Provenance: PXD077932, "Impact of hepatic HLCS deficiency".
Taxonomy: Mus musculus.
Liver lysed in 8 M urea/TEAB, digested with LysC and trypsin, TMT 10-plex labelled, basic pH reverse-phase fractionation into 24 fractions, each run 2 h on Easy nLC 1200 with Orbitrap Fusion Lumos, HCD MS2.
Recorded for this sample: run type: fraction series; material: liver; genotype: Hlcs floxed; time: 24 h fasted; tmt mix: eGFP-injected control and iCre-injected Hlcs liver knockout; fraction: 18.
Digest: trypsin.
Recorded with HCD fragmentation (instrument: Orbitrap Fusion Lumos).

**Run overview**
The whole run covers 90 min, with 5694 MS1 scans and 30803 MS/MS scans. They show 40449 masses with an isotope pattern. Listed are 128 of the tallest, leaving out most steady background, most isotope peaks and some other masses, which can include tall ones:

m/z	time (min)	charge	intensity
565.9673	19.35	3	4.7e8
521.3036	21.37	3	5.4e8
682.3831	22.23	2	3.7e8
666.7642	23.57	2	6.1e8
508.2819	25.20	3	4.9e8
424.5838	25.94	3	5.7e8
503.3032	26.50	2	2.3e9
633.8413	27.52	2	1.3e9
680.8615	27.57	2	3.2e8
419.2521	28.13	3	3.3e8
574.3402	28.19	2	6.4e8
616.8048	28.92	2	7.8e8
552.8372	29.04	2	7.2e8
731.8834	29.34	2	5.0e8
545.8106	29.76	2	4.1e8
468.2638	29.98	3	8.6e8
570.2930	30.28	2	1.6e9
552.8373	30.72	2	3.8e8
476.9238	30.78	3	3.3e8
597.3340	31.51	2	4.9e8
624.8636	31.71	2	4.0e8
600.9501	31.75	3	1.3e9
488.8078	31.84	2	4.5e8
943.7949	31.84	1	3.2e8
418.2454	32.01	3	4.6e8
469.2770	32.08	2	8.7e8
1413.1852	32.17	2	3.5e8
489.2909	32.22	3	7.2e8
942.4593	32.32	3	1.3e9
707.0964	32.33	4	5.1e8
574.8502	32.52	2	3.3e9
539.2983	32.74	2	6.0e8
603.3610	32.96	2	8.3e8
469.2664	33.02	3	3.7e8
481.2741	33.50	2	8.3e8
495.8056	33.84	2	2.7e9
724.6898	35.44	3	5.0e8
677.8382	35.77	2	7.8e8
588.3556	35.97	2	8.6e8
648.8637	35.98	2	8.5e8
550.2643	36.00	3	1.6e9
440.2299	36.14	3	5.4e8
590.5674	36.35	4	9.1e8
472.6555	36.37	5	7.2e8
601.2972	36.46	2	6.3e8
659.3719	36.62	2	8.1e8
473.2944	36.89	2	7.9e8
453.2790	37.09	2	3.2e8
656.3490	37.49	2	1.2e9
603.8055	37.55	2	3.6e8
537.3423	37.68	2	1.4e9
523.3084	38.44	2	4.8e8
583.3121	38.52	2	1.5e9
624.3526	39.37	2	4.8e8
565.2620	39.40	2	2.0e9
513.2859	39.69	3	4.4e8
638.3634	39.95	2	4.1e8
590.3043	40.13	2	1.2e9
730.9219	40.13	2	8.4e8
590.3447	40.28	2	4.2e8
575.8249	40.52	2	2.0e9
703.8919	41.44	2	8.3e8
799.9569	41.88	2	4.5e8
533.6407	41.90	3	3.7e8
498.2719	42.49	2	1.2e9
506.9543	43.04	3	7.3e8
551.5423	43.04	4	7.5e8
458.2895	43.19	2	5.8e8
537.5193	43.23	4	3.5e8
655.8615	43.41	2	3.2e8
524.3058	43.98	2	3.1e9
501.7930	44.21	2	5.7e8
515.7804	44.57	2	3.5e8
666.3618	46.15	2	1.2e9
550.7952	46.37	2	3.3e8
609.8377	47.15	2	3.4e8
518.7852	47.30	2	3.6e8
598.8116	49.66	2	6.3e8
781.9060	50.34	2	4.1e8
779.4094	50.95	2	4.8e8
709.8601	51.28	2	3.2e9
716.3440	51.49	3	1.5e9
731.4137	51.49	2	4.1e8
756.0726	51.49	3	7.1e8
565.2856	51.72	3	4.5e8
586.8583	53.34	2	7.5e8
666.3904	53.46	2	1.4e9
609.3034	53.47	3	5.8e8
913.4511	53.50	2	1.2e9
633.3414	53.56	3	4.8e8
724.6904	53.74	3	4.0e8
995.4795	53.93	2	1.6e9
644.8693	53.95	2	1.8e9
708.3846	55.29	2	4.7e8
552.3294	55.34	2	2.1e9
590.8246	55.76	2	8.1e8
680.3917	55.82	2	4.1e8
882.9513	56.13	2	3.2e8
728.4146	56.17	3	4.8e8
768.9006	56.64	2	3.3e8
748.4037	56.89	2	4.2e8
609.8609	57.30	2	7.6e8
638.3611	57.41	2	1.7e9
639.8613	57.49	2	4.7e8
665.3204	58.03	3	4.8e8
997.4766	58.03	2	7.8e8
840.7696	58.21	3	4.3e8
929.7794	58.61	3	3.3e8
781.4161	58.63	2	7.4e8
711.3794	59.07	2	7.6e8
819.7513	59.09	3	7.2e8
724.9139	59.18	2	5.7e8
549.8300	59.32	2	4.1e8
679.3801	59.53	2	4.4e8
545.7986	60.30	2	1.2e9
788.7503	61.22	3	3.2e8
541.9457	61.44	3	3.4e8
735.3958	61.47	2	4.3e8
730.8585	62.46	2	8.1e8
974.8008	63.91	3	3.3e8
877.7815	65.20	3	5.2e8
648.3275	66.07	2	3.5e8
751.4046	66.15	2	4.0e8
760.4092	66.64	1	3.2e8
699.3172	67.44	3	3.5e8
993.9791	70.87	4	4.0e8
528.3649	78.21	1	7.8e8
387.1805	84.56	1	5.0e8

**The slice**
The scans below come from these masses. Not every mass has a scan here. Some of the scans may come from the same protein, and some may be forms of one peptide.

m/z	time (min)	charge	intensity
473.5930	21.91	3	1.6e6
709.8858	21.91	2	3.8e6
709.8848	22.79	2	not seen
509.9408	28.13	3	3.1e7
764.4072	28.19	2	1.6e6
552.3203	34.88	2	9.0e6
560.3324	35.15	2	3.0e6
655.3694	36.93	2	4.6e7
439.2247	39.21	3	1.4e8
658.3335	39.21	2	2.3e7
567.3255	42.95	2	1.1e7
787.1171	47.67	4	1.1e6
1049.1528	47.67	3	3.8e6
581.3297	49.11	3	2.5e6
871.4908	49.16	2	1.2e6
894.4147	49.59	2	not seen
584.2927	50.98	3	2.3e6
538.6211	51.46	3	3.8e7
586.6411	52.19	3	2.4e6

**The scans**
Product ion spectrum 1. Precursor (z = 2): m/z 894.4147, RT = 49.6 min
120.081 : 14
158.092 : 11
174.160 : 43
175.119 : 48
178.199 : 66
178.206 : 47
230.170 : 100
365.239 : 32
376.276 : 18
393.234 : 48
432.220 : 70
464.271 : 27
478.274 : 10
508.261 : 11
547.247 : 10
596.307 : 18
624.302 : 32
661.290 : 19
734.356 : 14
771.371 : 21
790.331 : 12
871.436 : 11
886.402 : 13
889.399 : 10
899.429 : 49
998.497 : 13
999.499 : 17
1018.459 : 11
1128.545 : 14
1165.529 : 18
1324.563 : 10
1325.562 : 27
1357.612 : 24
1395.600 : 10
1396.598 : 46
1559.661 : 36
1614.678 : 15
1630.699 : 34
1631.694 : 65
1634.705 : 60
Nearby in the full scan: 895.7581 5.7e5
First choice: [+229.1629]-YAC[+57.0215]FQVENDQER, 99%
Interpreted peaks:
  120.08 imm. F
  158.09 y(1)-17
  175.12 y(1)
  230.17 cleaved tag
  365.24 a(1)
  393.23 b(1)
  432.22 y(3)
  464.27 b(2)
  547.25 y(4)
  596.31 a(3)
  624.30 b(3)
  661.29 y(5)
  771.37 b(4)
  790.33 y(6)
  871.44 a(5)
  889.40 y(7)
  899.43 b(5)
  998.50 b(6)
  1324.56 y(10)
  1395.60 y(11)

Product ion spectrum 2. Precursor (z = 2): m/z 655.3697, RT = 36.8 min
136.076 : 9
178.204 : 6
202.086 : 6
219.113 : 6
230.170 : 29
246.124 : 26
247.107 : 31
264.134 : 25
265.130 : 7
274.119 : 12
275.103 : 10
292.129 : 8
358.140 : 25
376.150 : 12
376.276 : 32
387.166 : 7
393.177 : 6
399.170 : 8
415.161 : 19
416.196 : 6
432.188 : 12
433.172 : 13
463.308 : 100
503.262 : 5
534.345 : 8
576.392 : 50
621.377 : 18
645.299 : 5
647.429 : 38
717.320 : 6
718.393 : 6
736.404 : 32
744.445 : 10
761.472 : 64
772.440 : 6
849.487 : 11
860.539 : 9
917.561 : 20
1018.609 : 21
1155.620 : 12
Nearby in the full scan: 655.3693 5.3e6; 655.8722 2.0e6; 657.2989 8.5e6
First choice: QYTGVNAISK[+229.1629], 99%
Interpreted peaks:
  136.08 imm. Y
  230.17 cleaved tag
  264.13 a(2)
  274.12 b(2)-18
  275.10 b(2)-17
  292.13 b(2)
  376.15 b(3)-17
  376.28 y(1)
  393.18 b(3)
  432.19 b(4)-18
  433.17 b(4)-17
  463.31 y(2)
  576.39 y(3)
  645.30 b(6)-18
  647.43 y(4)
  717.32 b(7)-17
  744.45 y(5)-17
  761.47 y(5)
  860.54 y(6)
  917.56 y(7)
  1018.61 y(8)

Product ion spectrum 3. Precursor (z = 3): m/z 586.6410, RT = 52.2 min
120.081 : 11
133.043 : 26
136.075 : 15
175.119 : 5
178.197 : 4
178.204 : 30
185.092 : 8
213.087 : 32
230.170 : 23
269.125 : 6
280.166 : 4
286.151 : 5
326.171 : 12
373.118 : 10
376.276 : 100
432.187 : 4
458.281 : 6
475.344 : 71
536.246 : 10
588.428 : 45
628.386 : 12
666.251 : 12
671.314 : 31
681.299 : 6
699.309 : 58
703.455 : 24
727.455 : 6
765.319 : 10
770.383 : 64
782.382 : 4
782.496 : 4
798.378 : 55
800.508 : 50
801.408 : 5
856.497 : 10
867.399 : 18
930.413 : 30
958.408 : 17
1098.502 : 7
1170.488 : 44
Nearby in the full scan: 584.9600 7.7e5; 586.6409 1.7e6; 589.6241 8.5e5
First choice: ERYSYVC[+57.0215]PDLVK[+229.1629], 99%
Interpreted peaks:
  133.04 imm. C(cam)
  136.08 imm. Y
  185.09 internal PD-28
  213.09 internal PD
  230.17 cleaved tag
  269.13 b(2)-17
  286.15 b(2)
  326.17 internal PDL
  373.12 internal C[+57.0215]PD
  376.28 y(1)
  432.19 b(3)-17
  475.34 y(2)
  536.25 b(4)
  588.43 y(3)
  671.31 a(5)
  681.30 b(5)-18
  699.31 b(5)
  703.46 y(4)
  770.38 a(6)
  782.50 y(5)-18
  798.38 b(6)
  800.51 y(5)
  930.41 a(7)
  958.41 b(7)
  1170.49 b(9)

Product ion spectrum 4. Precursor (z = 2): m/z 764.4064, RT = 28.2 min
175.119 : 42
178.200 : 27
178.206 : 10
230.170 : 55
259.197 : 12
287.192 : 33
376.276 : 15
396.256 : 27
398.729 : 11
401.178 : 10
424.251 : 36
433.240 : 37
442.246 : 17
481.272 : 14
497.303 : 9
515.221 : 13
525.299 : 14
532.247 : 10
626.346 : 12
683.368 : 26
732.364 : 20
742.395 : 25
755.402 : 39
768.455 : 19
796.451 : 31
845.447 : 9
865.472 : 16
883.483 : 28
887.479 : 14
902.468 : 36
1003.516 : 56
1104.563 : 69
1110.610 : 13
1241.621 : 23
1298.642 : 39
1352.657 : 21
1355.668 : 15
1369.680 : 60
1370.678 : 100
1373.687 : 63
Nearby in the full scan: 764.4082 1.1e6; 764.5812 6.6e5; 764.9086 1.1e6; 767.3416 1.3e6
First choice: [+229.1629]-GHTTGLSLNNER, 99%
Interpreted peaks:
  175.12 y(1)
  230.17 cleaved tag
  259.20 a(1)
  287.19 b(1)
  396.26 a(2)
  398.73 b(6)^2+
  401.18 y(3)-17
  424.25 b(2)
  433.24 b(7)-18^2+
  442.25 b(7)^2+
  497.30 a(3)
  515.22 y(4)-17
  525.30 b(3)
  532.25 y(4)
  626.35 b(4)
  683.37 b(5)
  732.36 y(6)
  755.40 parent-18^2+
  768.46 a(6)
  796.45 b(6)
  845.45 y(7)
  865.47 b(7)-18
  883.48 b(7)
  902.47 y(8)
  1003.52 y(9)
  1104.56 y(10)
  1110.61 b(9)
  1241.62 y(11)

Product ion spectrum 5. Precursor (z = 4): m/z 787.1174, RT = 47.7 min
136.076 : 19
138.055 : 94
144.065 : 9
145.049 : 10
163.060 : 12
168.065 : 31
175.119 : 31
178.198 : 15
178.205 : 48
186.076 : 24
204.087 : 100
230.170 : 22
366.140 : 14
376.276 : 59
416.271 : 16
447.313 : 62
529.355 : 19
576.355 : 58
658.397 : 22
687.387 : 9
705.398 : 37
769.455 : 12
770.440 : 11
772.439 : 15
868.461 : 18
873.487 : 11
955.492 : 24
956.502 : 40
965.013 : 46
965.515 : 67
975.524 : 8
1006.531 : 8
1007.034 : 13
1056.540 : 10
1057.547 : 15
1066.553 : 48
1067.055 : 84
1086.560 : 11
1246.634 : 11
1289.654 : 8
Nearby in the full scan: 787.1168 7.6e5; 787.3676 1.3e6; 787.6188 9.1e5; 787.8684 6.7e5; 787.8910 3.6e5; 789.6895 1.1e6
First choice: [+229.1629]-SVLEN[+1216.4229]TTSYEEAK[+229.1629], 90%
Interpreted peaks:
  136.08 imm. Y
  138.06 oxonium HexNAc fragment
  144.07 oxonium HexNAc fragment
  168.07 oxonium HexNAc-2H2O
  186.08 oxonium HexNAc-H2O
  204.09 oxonium HexNAc
  230.17 cleaved tag
  366.14 oxonium HexHexNAc
  376.28 y(1)
  416.27 b(2)
  447.31 y(2)
  529.36 b(3)
  576.36 y(3)
  658.40 b(4)
  687.39 y(4)-18
  705.40 y(4)
  772.44 b(5)
  868.46 y(5)
  873.49 b(6)
  955.49 y(6)
  965.01 Y0^2+
  965.52 Y0^2+ M+1
  1056.54 y(7)
  1066.55 Y1^2+
  1067.06 Y1^2+ M+1

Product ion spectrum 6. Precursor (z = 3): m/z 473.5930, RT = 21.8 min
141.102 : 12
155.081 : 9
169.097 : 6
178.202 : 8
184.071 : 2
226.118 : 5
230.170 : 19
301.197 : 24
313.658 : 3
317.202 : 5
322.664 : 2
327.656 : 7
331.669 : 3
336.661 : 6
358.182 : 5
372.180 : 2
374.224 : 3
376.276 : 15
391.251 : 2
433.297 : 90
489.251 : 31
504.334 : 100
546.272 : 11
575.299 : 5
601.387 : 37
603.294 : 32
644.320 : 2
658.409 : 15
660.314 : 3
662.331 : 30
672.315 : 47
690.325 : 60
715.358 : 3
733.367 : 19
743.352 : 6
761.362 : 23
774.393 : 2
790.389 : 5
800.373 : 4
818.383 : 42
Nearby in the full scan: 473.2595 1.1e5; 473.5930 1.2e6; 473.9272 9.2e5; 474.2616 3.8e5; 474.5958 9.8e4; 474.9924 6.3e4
First choice: [+229.1629]-SGDGGSAGPAGK[+229.1629], 99%
Interpreted peaks:
  141.10 internal PA-28
  155.08 internal GP
  169.10 internal PA
  226.12 internal AGP
  230.17 cleaved tag
  301.20 y(4)^2+
  317.20 b(1)
  374.22 b(2)
  376.28 y(1)
  433.30 y(2)
  489.25 b(3)
  504.33 y(3)
  546.27 b(4)
  575.30 a(5)
  601.39 y(4)
  603.29 b(5)
  658.41 y(5)
  662.33 a(6)
  672.32 b(6)-18
  690.33 b(6)
  733.37 a(7)
  743.35 b(7)-18
  761.36 b(7)
  790.39 a(8)
  800.37 b(8)-18
  818.38 b(8)

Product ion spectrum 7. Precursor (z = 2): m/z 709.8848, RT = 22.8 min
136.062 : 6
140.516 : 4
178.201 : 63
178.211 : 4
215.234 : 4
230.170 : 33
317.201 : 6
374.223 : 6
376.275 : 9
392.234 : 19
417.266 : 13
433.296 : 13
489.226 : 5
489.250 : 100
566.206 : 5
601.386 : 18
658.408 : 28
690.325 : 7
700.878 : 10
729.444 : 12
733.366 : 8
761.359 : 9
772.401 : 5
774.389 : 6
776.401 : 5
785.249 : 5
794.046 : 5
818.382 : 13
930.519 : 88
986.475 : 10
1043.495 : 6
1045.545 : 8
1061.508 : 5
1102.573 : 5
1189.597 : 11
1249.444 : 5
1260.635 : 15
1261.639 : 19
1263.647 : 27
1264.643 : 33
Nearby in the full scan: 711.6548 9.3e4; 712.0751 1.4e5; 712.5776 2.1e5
The same neutral mass as scan 6, in a different charge state. Shared peaks include scan 6's b(3), b(6), b(7), b(8), y(1), y(2), y(4) and y(5).
First choice: [+229.1629]-SGDGGSAGPAGK[+229.1629], 99%
Interpreted peaks:
  230.17 cleaved tag
  317.20 b(1)
  374.22 b(2)
  376.28 y(1)
  433.30 y(2)
  489.25 b(3)
  601.39 y(4)
  658.41 y(5)
  690.33 b(6)
  700.88 parent-18^2+
  729.44 y(6)
  733.37 a(7)
  761.36 b(7)
  818.38 b(8)
  930.52 y(9)
  986.48 b(10)
  1043.50 b(11)
  1045.55 y(10)
  1102.57 y(11)

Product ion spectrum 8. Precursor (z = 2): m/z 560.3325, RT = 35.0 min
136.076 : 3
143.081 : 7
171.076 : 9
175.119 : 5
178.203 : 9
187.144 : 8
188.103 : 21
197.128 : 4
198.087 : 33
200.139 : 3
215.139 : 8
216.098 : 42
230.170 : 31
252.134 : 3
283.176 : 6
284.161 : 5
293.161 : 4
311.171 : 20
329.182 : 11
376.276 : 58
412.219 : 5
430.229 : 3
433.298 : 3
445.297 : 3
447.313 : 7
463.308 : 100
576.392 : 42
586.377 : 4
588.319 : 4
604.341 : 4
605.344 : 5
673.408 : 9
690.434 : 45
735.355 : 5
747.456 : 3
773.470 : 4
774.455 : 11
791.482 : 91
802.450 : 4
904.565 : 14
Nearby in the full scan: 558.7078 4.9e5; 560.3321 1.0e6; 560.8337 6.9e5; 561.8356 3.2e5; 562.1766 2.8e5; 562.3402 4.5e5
First choice: NTITNLSK[+229.1629], 99%
Interpreted peaks:
  187.14 internal TI-28
  188.10 a(2)
  197.13 internal TI-18
  198.09 b(2)-18
  215.14 internal TI
  216.10 b(2)
  230.17 cleaved tag
  311.17 b(3)-18
  329.18 b(3)
  376.28 y(1)
  412.22 b(4)-18
  430.23 b(4)
  445.30 y(2)-18
  463.31 y(2)
  576.39 y(3)
  673.41 y(4)-17
  690.43 y(4)
  773.47 y(5)-18
  774.46 y(5)-17
  791.48 y(5)
  904.57 y(6)

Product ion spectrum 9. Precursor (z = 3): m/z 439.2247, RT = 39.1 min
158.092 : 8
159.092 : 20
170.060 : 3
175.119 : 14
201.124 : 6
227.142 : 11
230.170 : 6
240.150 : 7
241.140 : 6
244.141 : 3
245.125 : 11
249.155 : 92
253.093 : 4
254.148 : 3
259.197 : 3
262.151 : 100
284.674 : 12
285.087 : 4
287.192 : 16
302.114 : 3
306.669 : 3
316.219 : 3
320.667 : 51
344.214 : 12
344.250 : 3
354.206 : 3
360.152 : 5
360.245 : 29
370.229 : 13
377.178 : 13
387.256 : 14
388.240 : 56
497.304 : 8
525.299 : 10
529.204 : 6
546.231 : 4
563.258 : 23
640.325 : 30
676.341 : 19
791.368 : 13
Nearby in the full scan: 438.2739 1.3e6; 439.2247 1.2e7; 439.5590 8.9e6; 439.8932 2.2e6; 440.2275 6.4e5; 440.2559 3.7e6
First choice: [+229.1629]-GTHDLWDSR, 99%
Interpreted peaks:
  158.09 y(1)-17
  159.09 imm. W
  175.12 y(1)
  230.17 cleaved tag
  244.14 y(2)-18
  245.13 y(2)-17
  253.09 internal HD
  254.15 b(3)-18^2+
  259.20 a(1)
  262.15 y(2)
  287.19 b(1)
  302.11 internal WD
  320.67 b(4)^2+
  360.15 y(3)-17
  360.25 a(2)
  370.23 b(2)-18
  377.18 y(3)
  388.24 b(2)
  497.30 a(3)
  525.30 b(3)
  546.23 y(4)-17
  563.26 y(4)
  640.33 b(4)
  676.34 y(5)
  791.37 y(6)

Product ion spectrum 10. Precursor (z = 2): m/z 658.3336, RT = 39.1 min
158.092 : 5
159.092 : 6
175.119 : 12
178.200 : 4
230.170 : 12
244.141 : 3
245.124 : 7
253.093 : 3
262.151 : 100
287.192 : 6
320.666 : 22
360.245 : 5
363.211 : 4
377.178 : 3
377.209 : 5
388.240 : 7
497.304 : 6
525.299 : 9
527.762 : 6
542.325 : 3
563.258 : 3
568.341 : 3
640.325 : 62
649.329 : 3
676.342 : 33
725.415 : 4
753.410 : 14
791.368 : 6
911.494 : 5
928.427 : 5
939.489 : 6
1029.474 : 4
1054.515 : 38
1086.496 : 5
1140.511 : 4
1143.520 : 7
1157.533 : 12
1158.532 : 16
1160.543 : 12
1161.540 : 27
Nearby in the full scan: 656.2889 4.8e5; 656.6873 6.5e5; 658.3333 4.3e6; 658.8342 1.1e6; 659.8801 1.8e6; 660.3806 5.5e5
Same neutral mass as scan 9, in a different charge state and at about the same time. The peaks in common include that scan's b(4), b(4)^2+, y(1), y(2), y(3), y(4), y(5) and y(6).
First choice: [+229.1629]-GTHDLWDSR, 99%
Interpreted peaks:
  158.09 y(1)-17
  159.09 imm. W
  175.12 y(1)
  230.17 cleaved tag
  244.14 y(2)-18
  245.12 y(2)-17
  253.09 internal HD
  262.15 y(2)
  287.19 b(1)
  320.67 b(4)^2+
  360.25 a(2)
  377.18 y(3)
  377.21 b(5)^2+
  388.24 b(2)
  497.30 a(3)
  525.30 b(3)
  527.76 b(7)^2+
  563.26 y(4)
  640.33 b(4)
  649.33 parent-18^2+
  676.34 y(5)
  725.42 a(5)
  753.41 b(5)
  791.37 y(6)
  911.49 a(6)
  928.43 y(7)
  939.49 b(6)
  1029.47 y(8)
  1054.52 b(7)

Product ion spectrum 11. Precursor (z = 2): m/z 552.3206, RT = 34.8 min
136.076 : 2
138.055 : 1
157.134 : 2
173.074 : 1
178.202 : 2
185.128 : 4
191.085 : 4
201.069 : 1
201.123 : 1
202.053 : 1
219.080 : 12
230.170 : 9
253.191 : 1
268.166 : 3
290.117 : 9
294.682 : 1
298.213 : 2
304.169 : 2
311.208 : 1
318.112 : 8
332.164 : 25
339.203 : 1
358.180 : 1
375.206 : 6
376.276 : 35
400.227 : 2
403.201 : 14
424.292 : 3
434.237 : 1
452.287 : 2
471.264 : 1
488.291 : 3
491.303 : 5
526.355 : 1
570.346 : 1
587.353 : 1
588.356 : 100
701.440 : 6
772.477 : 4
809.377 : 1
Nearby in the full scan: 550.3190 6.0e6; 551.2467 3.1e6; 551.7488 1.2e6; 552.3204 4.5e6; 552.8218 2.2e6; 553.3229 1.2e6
First choice: LAM[+15.9949]AIPDK[+229.1629], 99%
Interpreted peaks:
  157.13 a(2)
  185.13 b(2)
  191.09 internal AM[+15.9949]-28
  219.08 internal AM[+15.9949]
  230.17 cleaved tag
  268.17 b(3)-64
  290.12 internal AM[+15.9949]A
  304.17 a(3)
  332.16 b(3)
  339.20 b(4)-64
  375.21 a(4)
  376.28 y(1)
  403.20 b(4)
  452.29 b(5)-64
  491.30 y(2)
  570.35 y(3)-18
  588.36 y(3)
  701.44 y(4)
  772.48 y(5)

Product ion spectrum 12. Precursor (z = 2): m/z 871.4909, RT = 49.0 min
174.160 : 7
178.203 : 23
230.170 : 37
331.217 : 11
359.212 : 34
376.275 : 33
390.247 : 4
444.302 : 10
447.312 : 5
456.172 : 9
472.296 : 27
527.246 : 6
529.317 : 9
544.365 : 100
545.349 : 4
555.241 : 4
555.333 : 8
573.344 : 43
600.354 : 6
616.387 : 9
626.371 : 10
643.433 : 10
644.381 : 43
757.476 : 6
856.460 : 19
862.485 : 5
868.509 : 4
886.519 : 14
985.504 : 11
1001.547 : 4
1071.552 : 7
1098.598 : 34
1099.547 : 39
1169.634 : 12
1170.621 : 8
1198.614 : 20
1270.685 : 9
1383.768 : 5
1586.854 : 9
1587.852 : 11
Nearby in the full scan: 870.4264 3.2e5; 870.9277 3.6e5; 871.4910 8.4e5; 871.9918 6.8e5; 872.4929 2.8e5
First choice: [+229.1629]-ELTAPDENVPAK[+229.1629], 99%
Interpreted peaks:
  230.17 cleaved tag
  331.22 a(1)
  359.21 b(1)
  376.28 y(1)
  444.30 a(2)
  447.31 y(2)
  456.17 internal PDEN
  472.30 b(2)
  544.37 y(3)
  545.35 a(3)
  555.24 internal PDENV
  555.33 b(3)-18
  573.34 b(3)
  616.39 a(4)
  626.37 b(4)-18
  643.43 y(4)
  644.38 b(4)
  757.48 y(5)
  856.46 b(6)
  862.49 parent-18^2+
  868.51 y(6)-18
  886.52 y(6)
  985.50 b(7)
  1001.55 y(7)
  1071.55 a(8)
  1098.60 y(8)
  1099.55 b(8)
  1169.63 y(9)
  1170.62 a(9)
  1198.61 b(9)
  1270.69 y(10)
  1383.77 y(11)

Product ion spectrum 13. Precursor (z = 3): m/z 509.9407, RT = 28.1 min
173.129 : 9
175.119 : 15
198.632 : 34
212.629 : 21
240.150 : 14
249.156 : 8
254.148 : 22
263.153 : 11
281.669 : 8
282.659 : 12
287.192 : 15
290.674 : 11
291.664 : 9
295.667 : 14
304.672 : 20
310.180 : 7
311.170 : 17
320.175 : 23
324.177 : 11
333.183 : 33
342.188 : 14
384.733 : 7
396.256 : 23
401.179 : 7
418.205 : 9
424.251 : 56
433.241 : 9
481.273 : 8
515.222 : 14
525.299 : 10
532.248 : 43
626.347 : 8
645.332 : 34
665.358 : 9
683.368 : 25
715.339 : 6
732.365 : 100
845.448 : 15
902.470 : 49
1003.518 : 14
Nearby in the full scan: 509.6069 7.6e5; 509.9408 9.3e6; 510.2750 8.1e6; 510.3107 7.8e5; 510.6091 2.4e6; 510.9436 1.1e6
The same neutral mass as scan 4, at another charge and at about the same time. The peaks in common include scan 4's b(4), b(5), y(1), y(4), y(6), y(7), y(8) and y(9).
First choice: [+229.1629]-GHTTGLSLNNER, 99%
Interpreted peaks:
  175.12 y(1)
  212.63 b(2)^2+
  254.15 b(3)-18^2+
  263.15 b(3)^2+
  287.19 b(1)
  304.67 b(4)-18^2+
  333.18 b(5)-18^2+
  342.19 b(5)^2+
  396.26 a(2)
  401.18 y(3)-17
  418.21 y(3)
  424.25 b(2)
  433.24 b(7)-18^2+
  515.22 y(4)-17
  525.30 b(3)
  532.25 y(4)
  626.35 b(4)
  645.33 y(5)
  665.36 b(5)-18
  683.37 b(5)
  715.34 y(6)-17
  732.37 y(6)
  845.45 y(7)
  902.47 y(8)
  1003.52 y(9)

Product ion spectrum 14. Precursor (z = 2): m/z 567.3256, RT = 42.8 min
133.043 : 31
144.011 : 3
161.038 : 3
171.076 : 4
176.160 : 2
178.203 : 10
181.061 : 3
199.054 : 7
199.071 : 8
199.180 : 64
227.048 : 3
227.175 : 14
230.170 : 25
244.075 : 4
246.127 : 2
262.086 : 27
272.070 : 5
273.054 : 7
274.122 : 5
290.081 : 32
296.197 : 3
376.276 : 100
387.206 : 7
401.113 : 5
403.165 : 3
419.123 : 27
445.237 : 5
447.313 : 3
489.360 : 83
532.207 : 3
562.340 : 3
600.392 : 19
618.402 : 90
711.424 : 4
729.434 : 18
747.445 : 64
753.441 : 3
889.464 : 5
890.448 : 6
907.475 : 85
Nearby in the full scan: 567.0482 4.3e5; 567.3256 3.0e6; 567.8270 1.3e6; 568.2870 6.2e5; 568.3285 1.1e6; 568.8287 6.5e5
First choice: LLC[+57.0215]EELK[+229.1629], 95%
Interpreted peaks:
  133.04 imm. C(cam)
  199.18 a(2)
  227.18 b(2)
  230.17 cleaved tag
  246.13 internal LC[+57.0215]-28
  262.09 internal C[+57.0215]E-28
  272.07 internal C[+57.0215]E-18
  274.12 internal LC[+57.0215]
  290.08 internal C[+57.0215]E
  376.28 y(1)
  387.21 b(3)
  401.11 internal C[+57.0215]EE-18
  403.17 internal LC[+57.0215]E
  419.12 internal C[+57.0215]EE
  445.24 y(5)-18^2+
  489.36 y(2)
  532.21 internal LC[+57.0215]EE
  600.39 y(3)-18
  618.40 y(3)
  729.43 y(4)-18
  747.45 y(4)
  889.46 y(5)-18
  890.45 y(5)-17
  907.48 y(5)

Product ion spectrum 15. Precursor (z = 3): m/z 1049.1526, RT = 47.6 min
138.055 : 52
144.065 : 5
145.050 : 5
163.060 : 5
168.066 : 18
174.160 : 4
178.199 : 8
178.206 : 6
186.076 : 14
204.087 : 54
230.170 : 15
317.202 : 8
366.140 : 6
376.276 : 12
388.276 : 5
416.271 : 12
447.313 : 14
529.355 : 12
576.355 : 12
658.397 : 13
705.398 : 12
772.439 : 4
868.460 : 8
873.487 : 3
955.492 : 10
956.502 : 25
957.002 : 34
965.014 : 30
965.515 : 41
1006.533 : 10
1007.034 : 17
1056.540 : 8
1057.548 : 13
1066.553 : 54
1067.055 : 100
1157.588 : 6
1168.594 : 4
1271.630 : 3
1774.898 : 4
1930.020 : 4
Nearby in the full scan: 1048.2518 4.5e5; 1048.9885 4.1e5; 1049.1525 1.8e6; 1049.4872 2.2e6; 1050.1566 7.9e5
First choice: [+229.1629]-SVLEN[+1216.4229]TTSYEEAK[+229.1629], 90%
Interpreted peaks:
  138.06 oxonium HexNAc fragment
  144.07 oxonium HexNAc fragment
  168.07 oxonium HexNAc-2H2O
  186.08 oxonium HexNAc-H2O
  204.09 oxonium HexNAc
  230.17 cleaved tag
  317.20 b(1)
  366.14 oxonium HexHexNAc
  376.28 y(1)
  388.28 a(2)
  416.27 b(2)
  447.31 y(2)
  529.36 b(3)
  576.36 y(3)
  658.40 b(4)
  705.40 y(4)
  772.44 b(5)
  868.46 y(5)
  873.49 b(6)
  955.49 y(6)
  965.01 Y0^2+
  965.52 Y0^2+ M+1
  1056.54 y(7)
  1066.55 Y1^2+
  1067.06 Y1^2+ M+1
  1157.59 y(8)
  1271.63 y(9)

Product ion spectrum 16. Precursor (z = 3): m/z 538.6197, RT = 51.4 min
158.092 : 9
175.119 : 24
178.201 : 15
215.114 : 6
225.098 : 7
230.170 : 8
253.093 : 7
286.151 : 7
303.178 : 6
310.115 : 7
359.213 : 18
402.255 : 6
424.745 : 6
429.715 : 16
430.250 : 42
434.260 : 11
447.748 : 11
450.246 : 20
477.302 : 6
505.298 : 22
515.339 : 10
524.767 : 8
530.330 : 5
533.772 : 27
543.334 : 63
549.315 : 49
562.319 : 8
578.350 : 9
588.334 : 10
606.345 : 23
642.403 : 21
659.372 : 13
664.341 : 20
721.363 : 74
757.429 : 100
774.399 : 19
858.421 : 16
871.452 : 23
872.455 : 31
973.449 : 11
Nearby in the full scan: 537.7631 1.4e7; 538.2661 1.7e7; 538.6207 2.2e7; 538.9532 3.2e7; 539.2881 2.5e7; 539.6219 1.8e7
First choice: [+229.1629]-GFATHPDEELLR, 99%
Interpreted peaks:
  158.09 y(1)-17
  175.12 y(1)
  230.17 cleaved tag
  434.26 b(2)
  477.30 a(3)
  505.30 b(3)
  530.33 y(4)
  578.35 a(4)
  588.33 b(4)-18
  606.35 b(4)
  659.37 y(5)
  664.34 y(11)^2+
  774.40 y(6)
  871.45 y(7)

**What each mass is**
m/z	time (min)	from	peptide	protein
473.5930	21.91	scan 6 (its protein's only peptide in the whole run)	[+229.1629]-SGDGGSAGPAGK[+229.1629]	Cdv3 (rests on one peptide)
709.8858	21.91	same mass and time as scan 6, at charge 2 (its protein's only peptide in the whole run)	[+229.1629]-SGDGGSAGPAGK[+229.1629]	Cdv3 (rests on one peptide)
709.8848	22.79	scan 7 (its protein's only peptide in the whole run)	[+229.1629]-SGDGGSAGPAGK[+229.1629]	Cdv3 (rests on one peptide)
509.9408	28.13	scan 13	[+229.1629]-GHTTGLSLNNER	Mttp
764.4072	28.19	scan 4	[+229.1629]-GHTTGLSLNNER	Mttp
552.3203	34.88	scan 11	LAM[+15.9949]AIPDK[+229.1629]	Gbe1
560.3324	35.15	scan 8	NTITNLSK[+229.1629]	Top1
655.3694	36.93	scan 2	QYTGVNAISK[+229.1629]	Actr3
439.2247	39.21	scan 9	[+229.1629]-GTHDLWDSR	Gbe1
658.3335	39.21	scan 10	[+229.1629]-GTHDLWDSR	Gbe1
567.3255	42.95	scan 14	LLC[+57.0215]EELK[+229.1629]	Sec24c
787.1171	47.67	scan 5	[+229.1629]-SVLEN[+1216.4229]TTSYEEAK[+229.1629]	Asah1
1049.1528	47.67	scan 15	[+229.1629]-SVLEN[+1216.4229]TTSYEEAK[+229.1629]	Asah1
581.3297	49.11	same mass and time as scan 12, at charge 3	[+229.1629]-ELTAPDENVPAK[+229.1629]	Top1
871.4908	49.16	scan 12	[+229.1629]-ELTAPDENVPAK[+229.1629]	Top1
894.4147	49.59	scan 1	[+229.1629]-YAC[+57.0215]FQVENDQER	Sec24c
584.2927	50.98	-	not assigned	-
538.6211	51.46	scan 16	[+229.1629]-GFATHPDEELLR	Mttp
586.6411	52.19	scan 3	ERYSYVC[+57.0215]PDLVK[+229.1629]	Actr3

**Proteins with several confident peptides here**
- Scans 1 and 14: 2 peptides of SEC24 homolog C, COPII coat complex component (Sec24c, G3X972). These scans cover residues 524-530 and 725-736 of its 1096 residues.
- Scans 2 and 3: 2 peptides of Actin-related protein 3 (Actr3, Q99JY9). These scans cover residues 229-240 and 255-264 of its 418 residues.
- Scans 4, 13 and 16: 2 peptides of Microsomal triglyceride transfer protein large subunit (Mttp, O08601). These scans cover residues 21-32 and 398-409 of its 894 residues.
- Scans 8 and 12: 2 peptides of DNA topoisomerase 1 (Top1, Q04750). These scans cover residues 294-301 and 606-617 of its 767 residues.
- Scans 9, 10 and 11: 2 peptides of 1,4-alpha-glucan-branching enzyme (Gbe1, Q9D6Y9). These scans cover residues 317-325 and 435-442 of its 702 residues.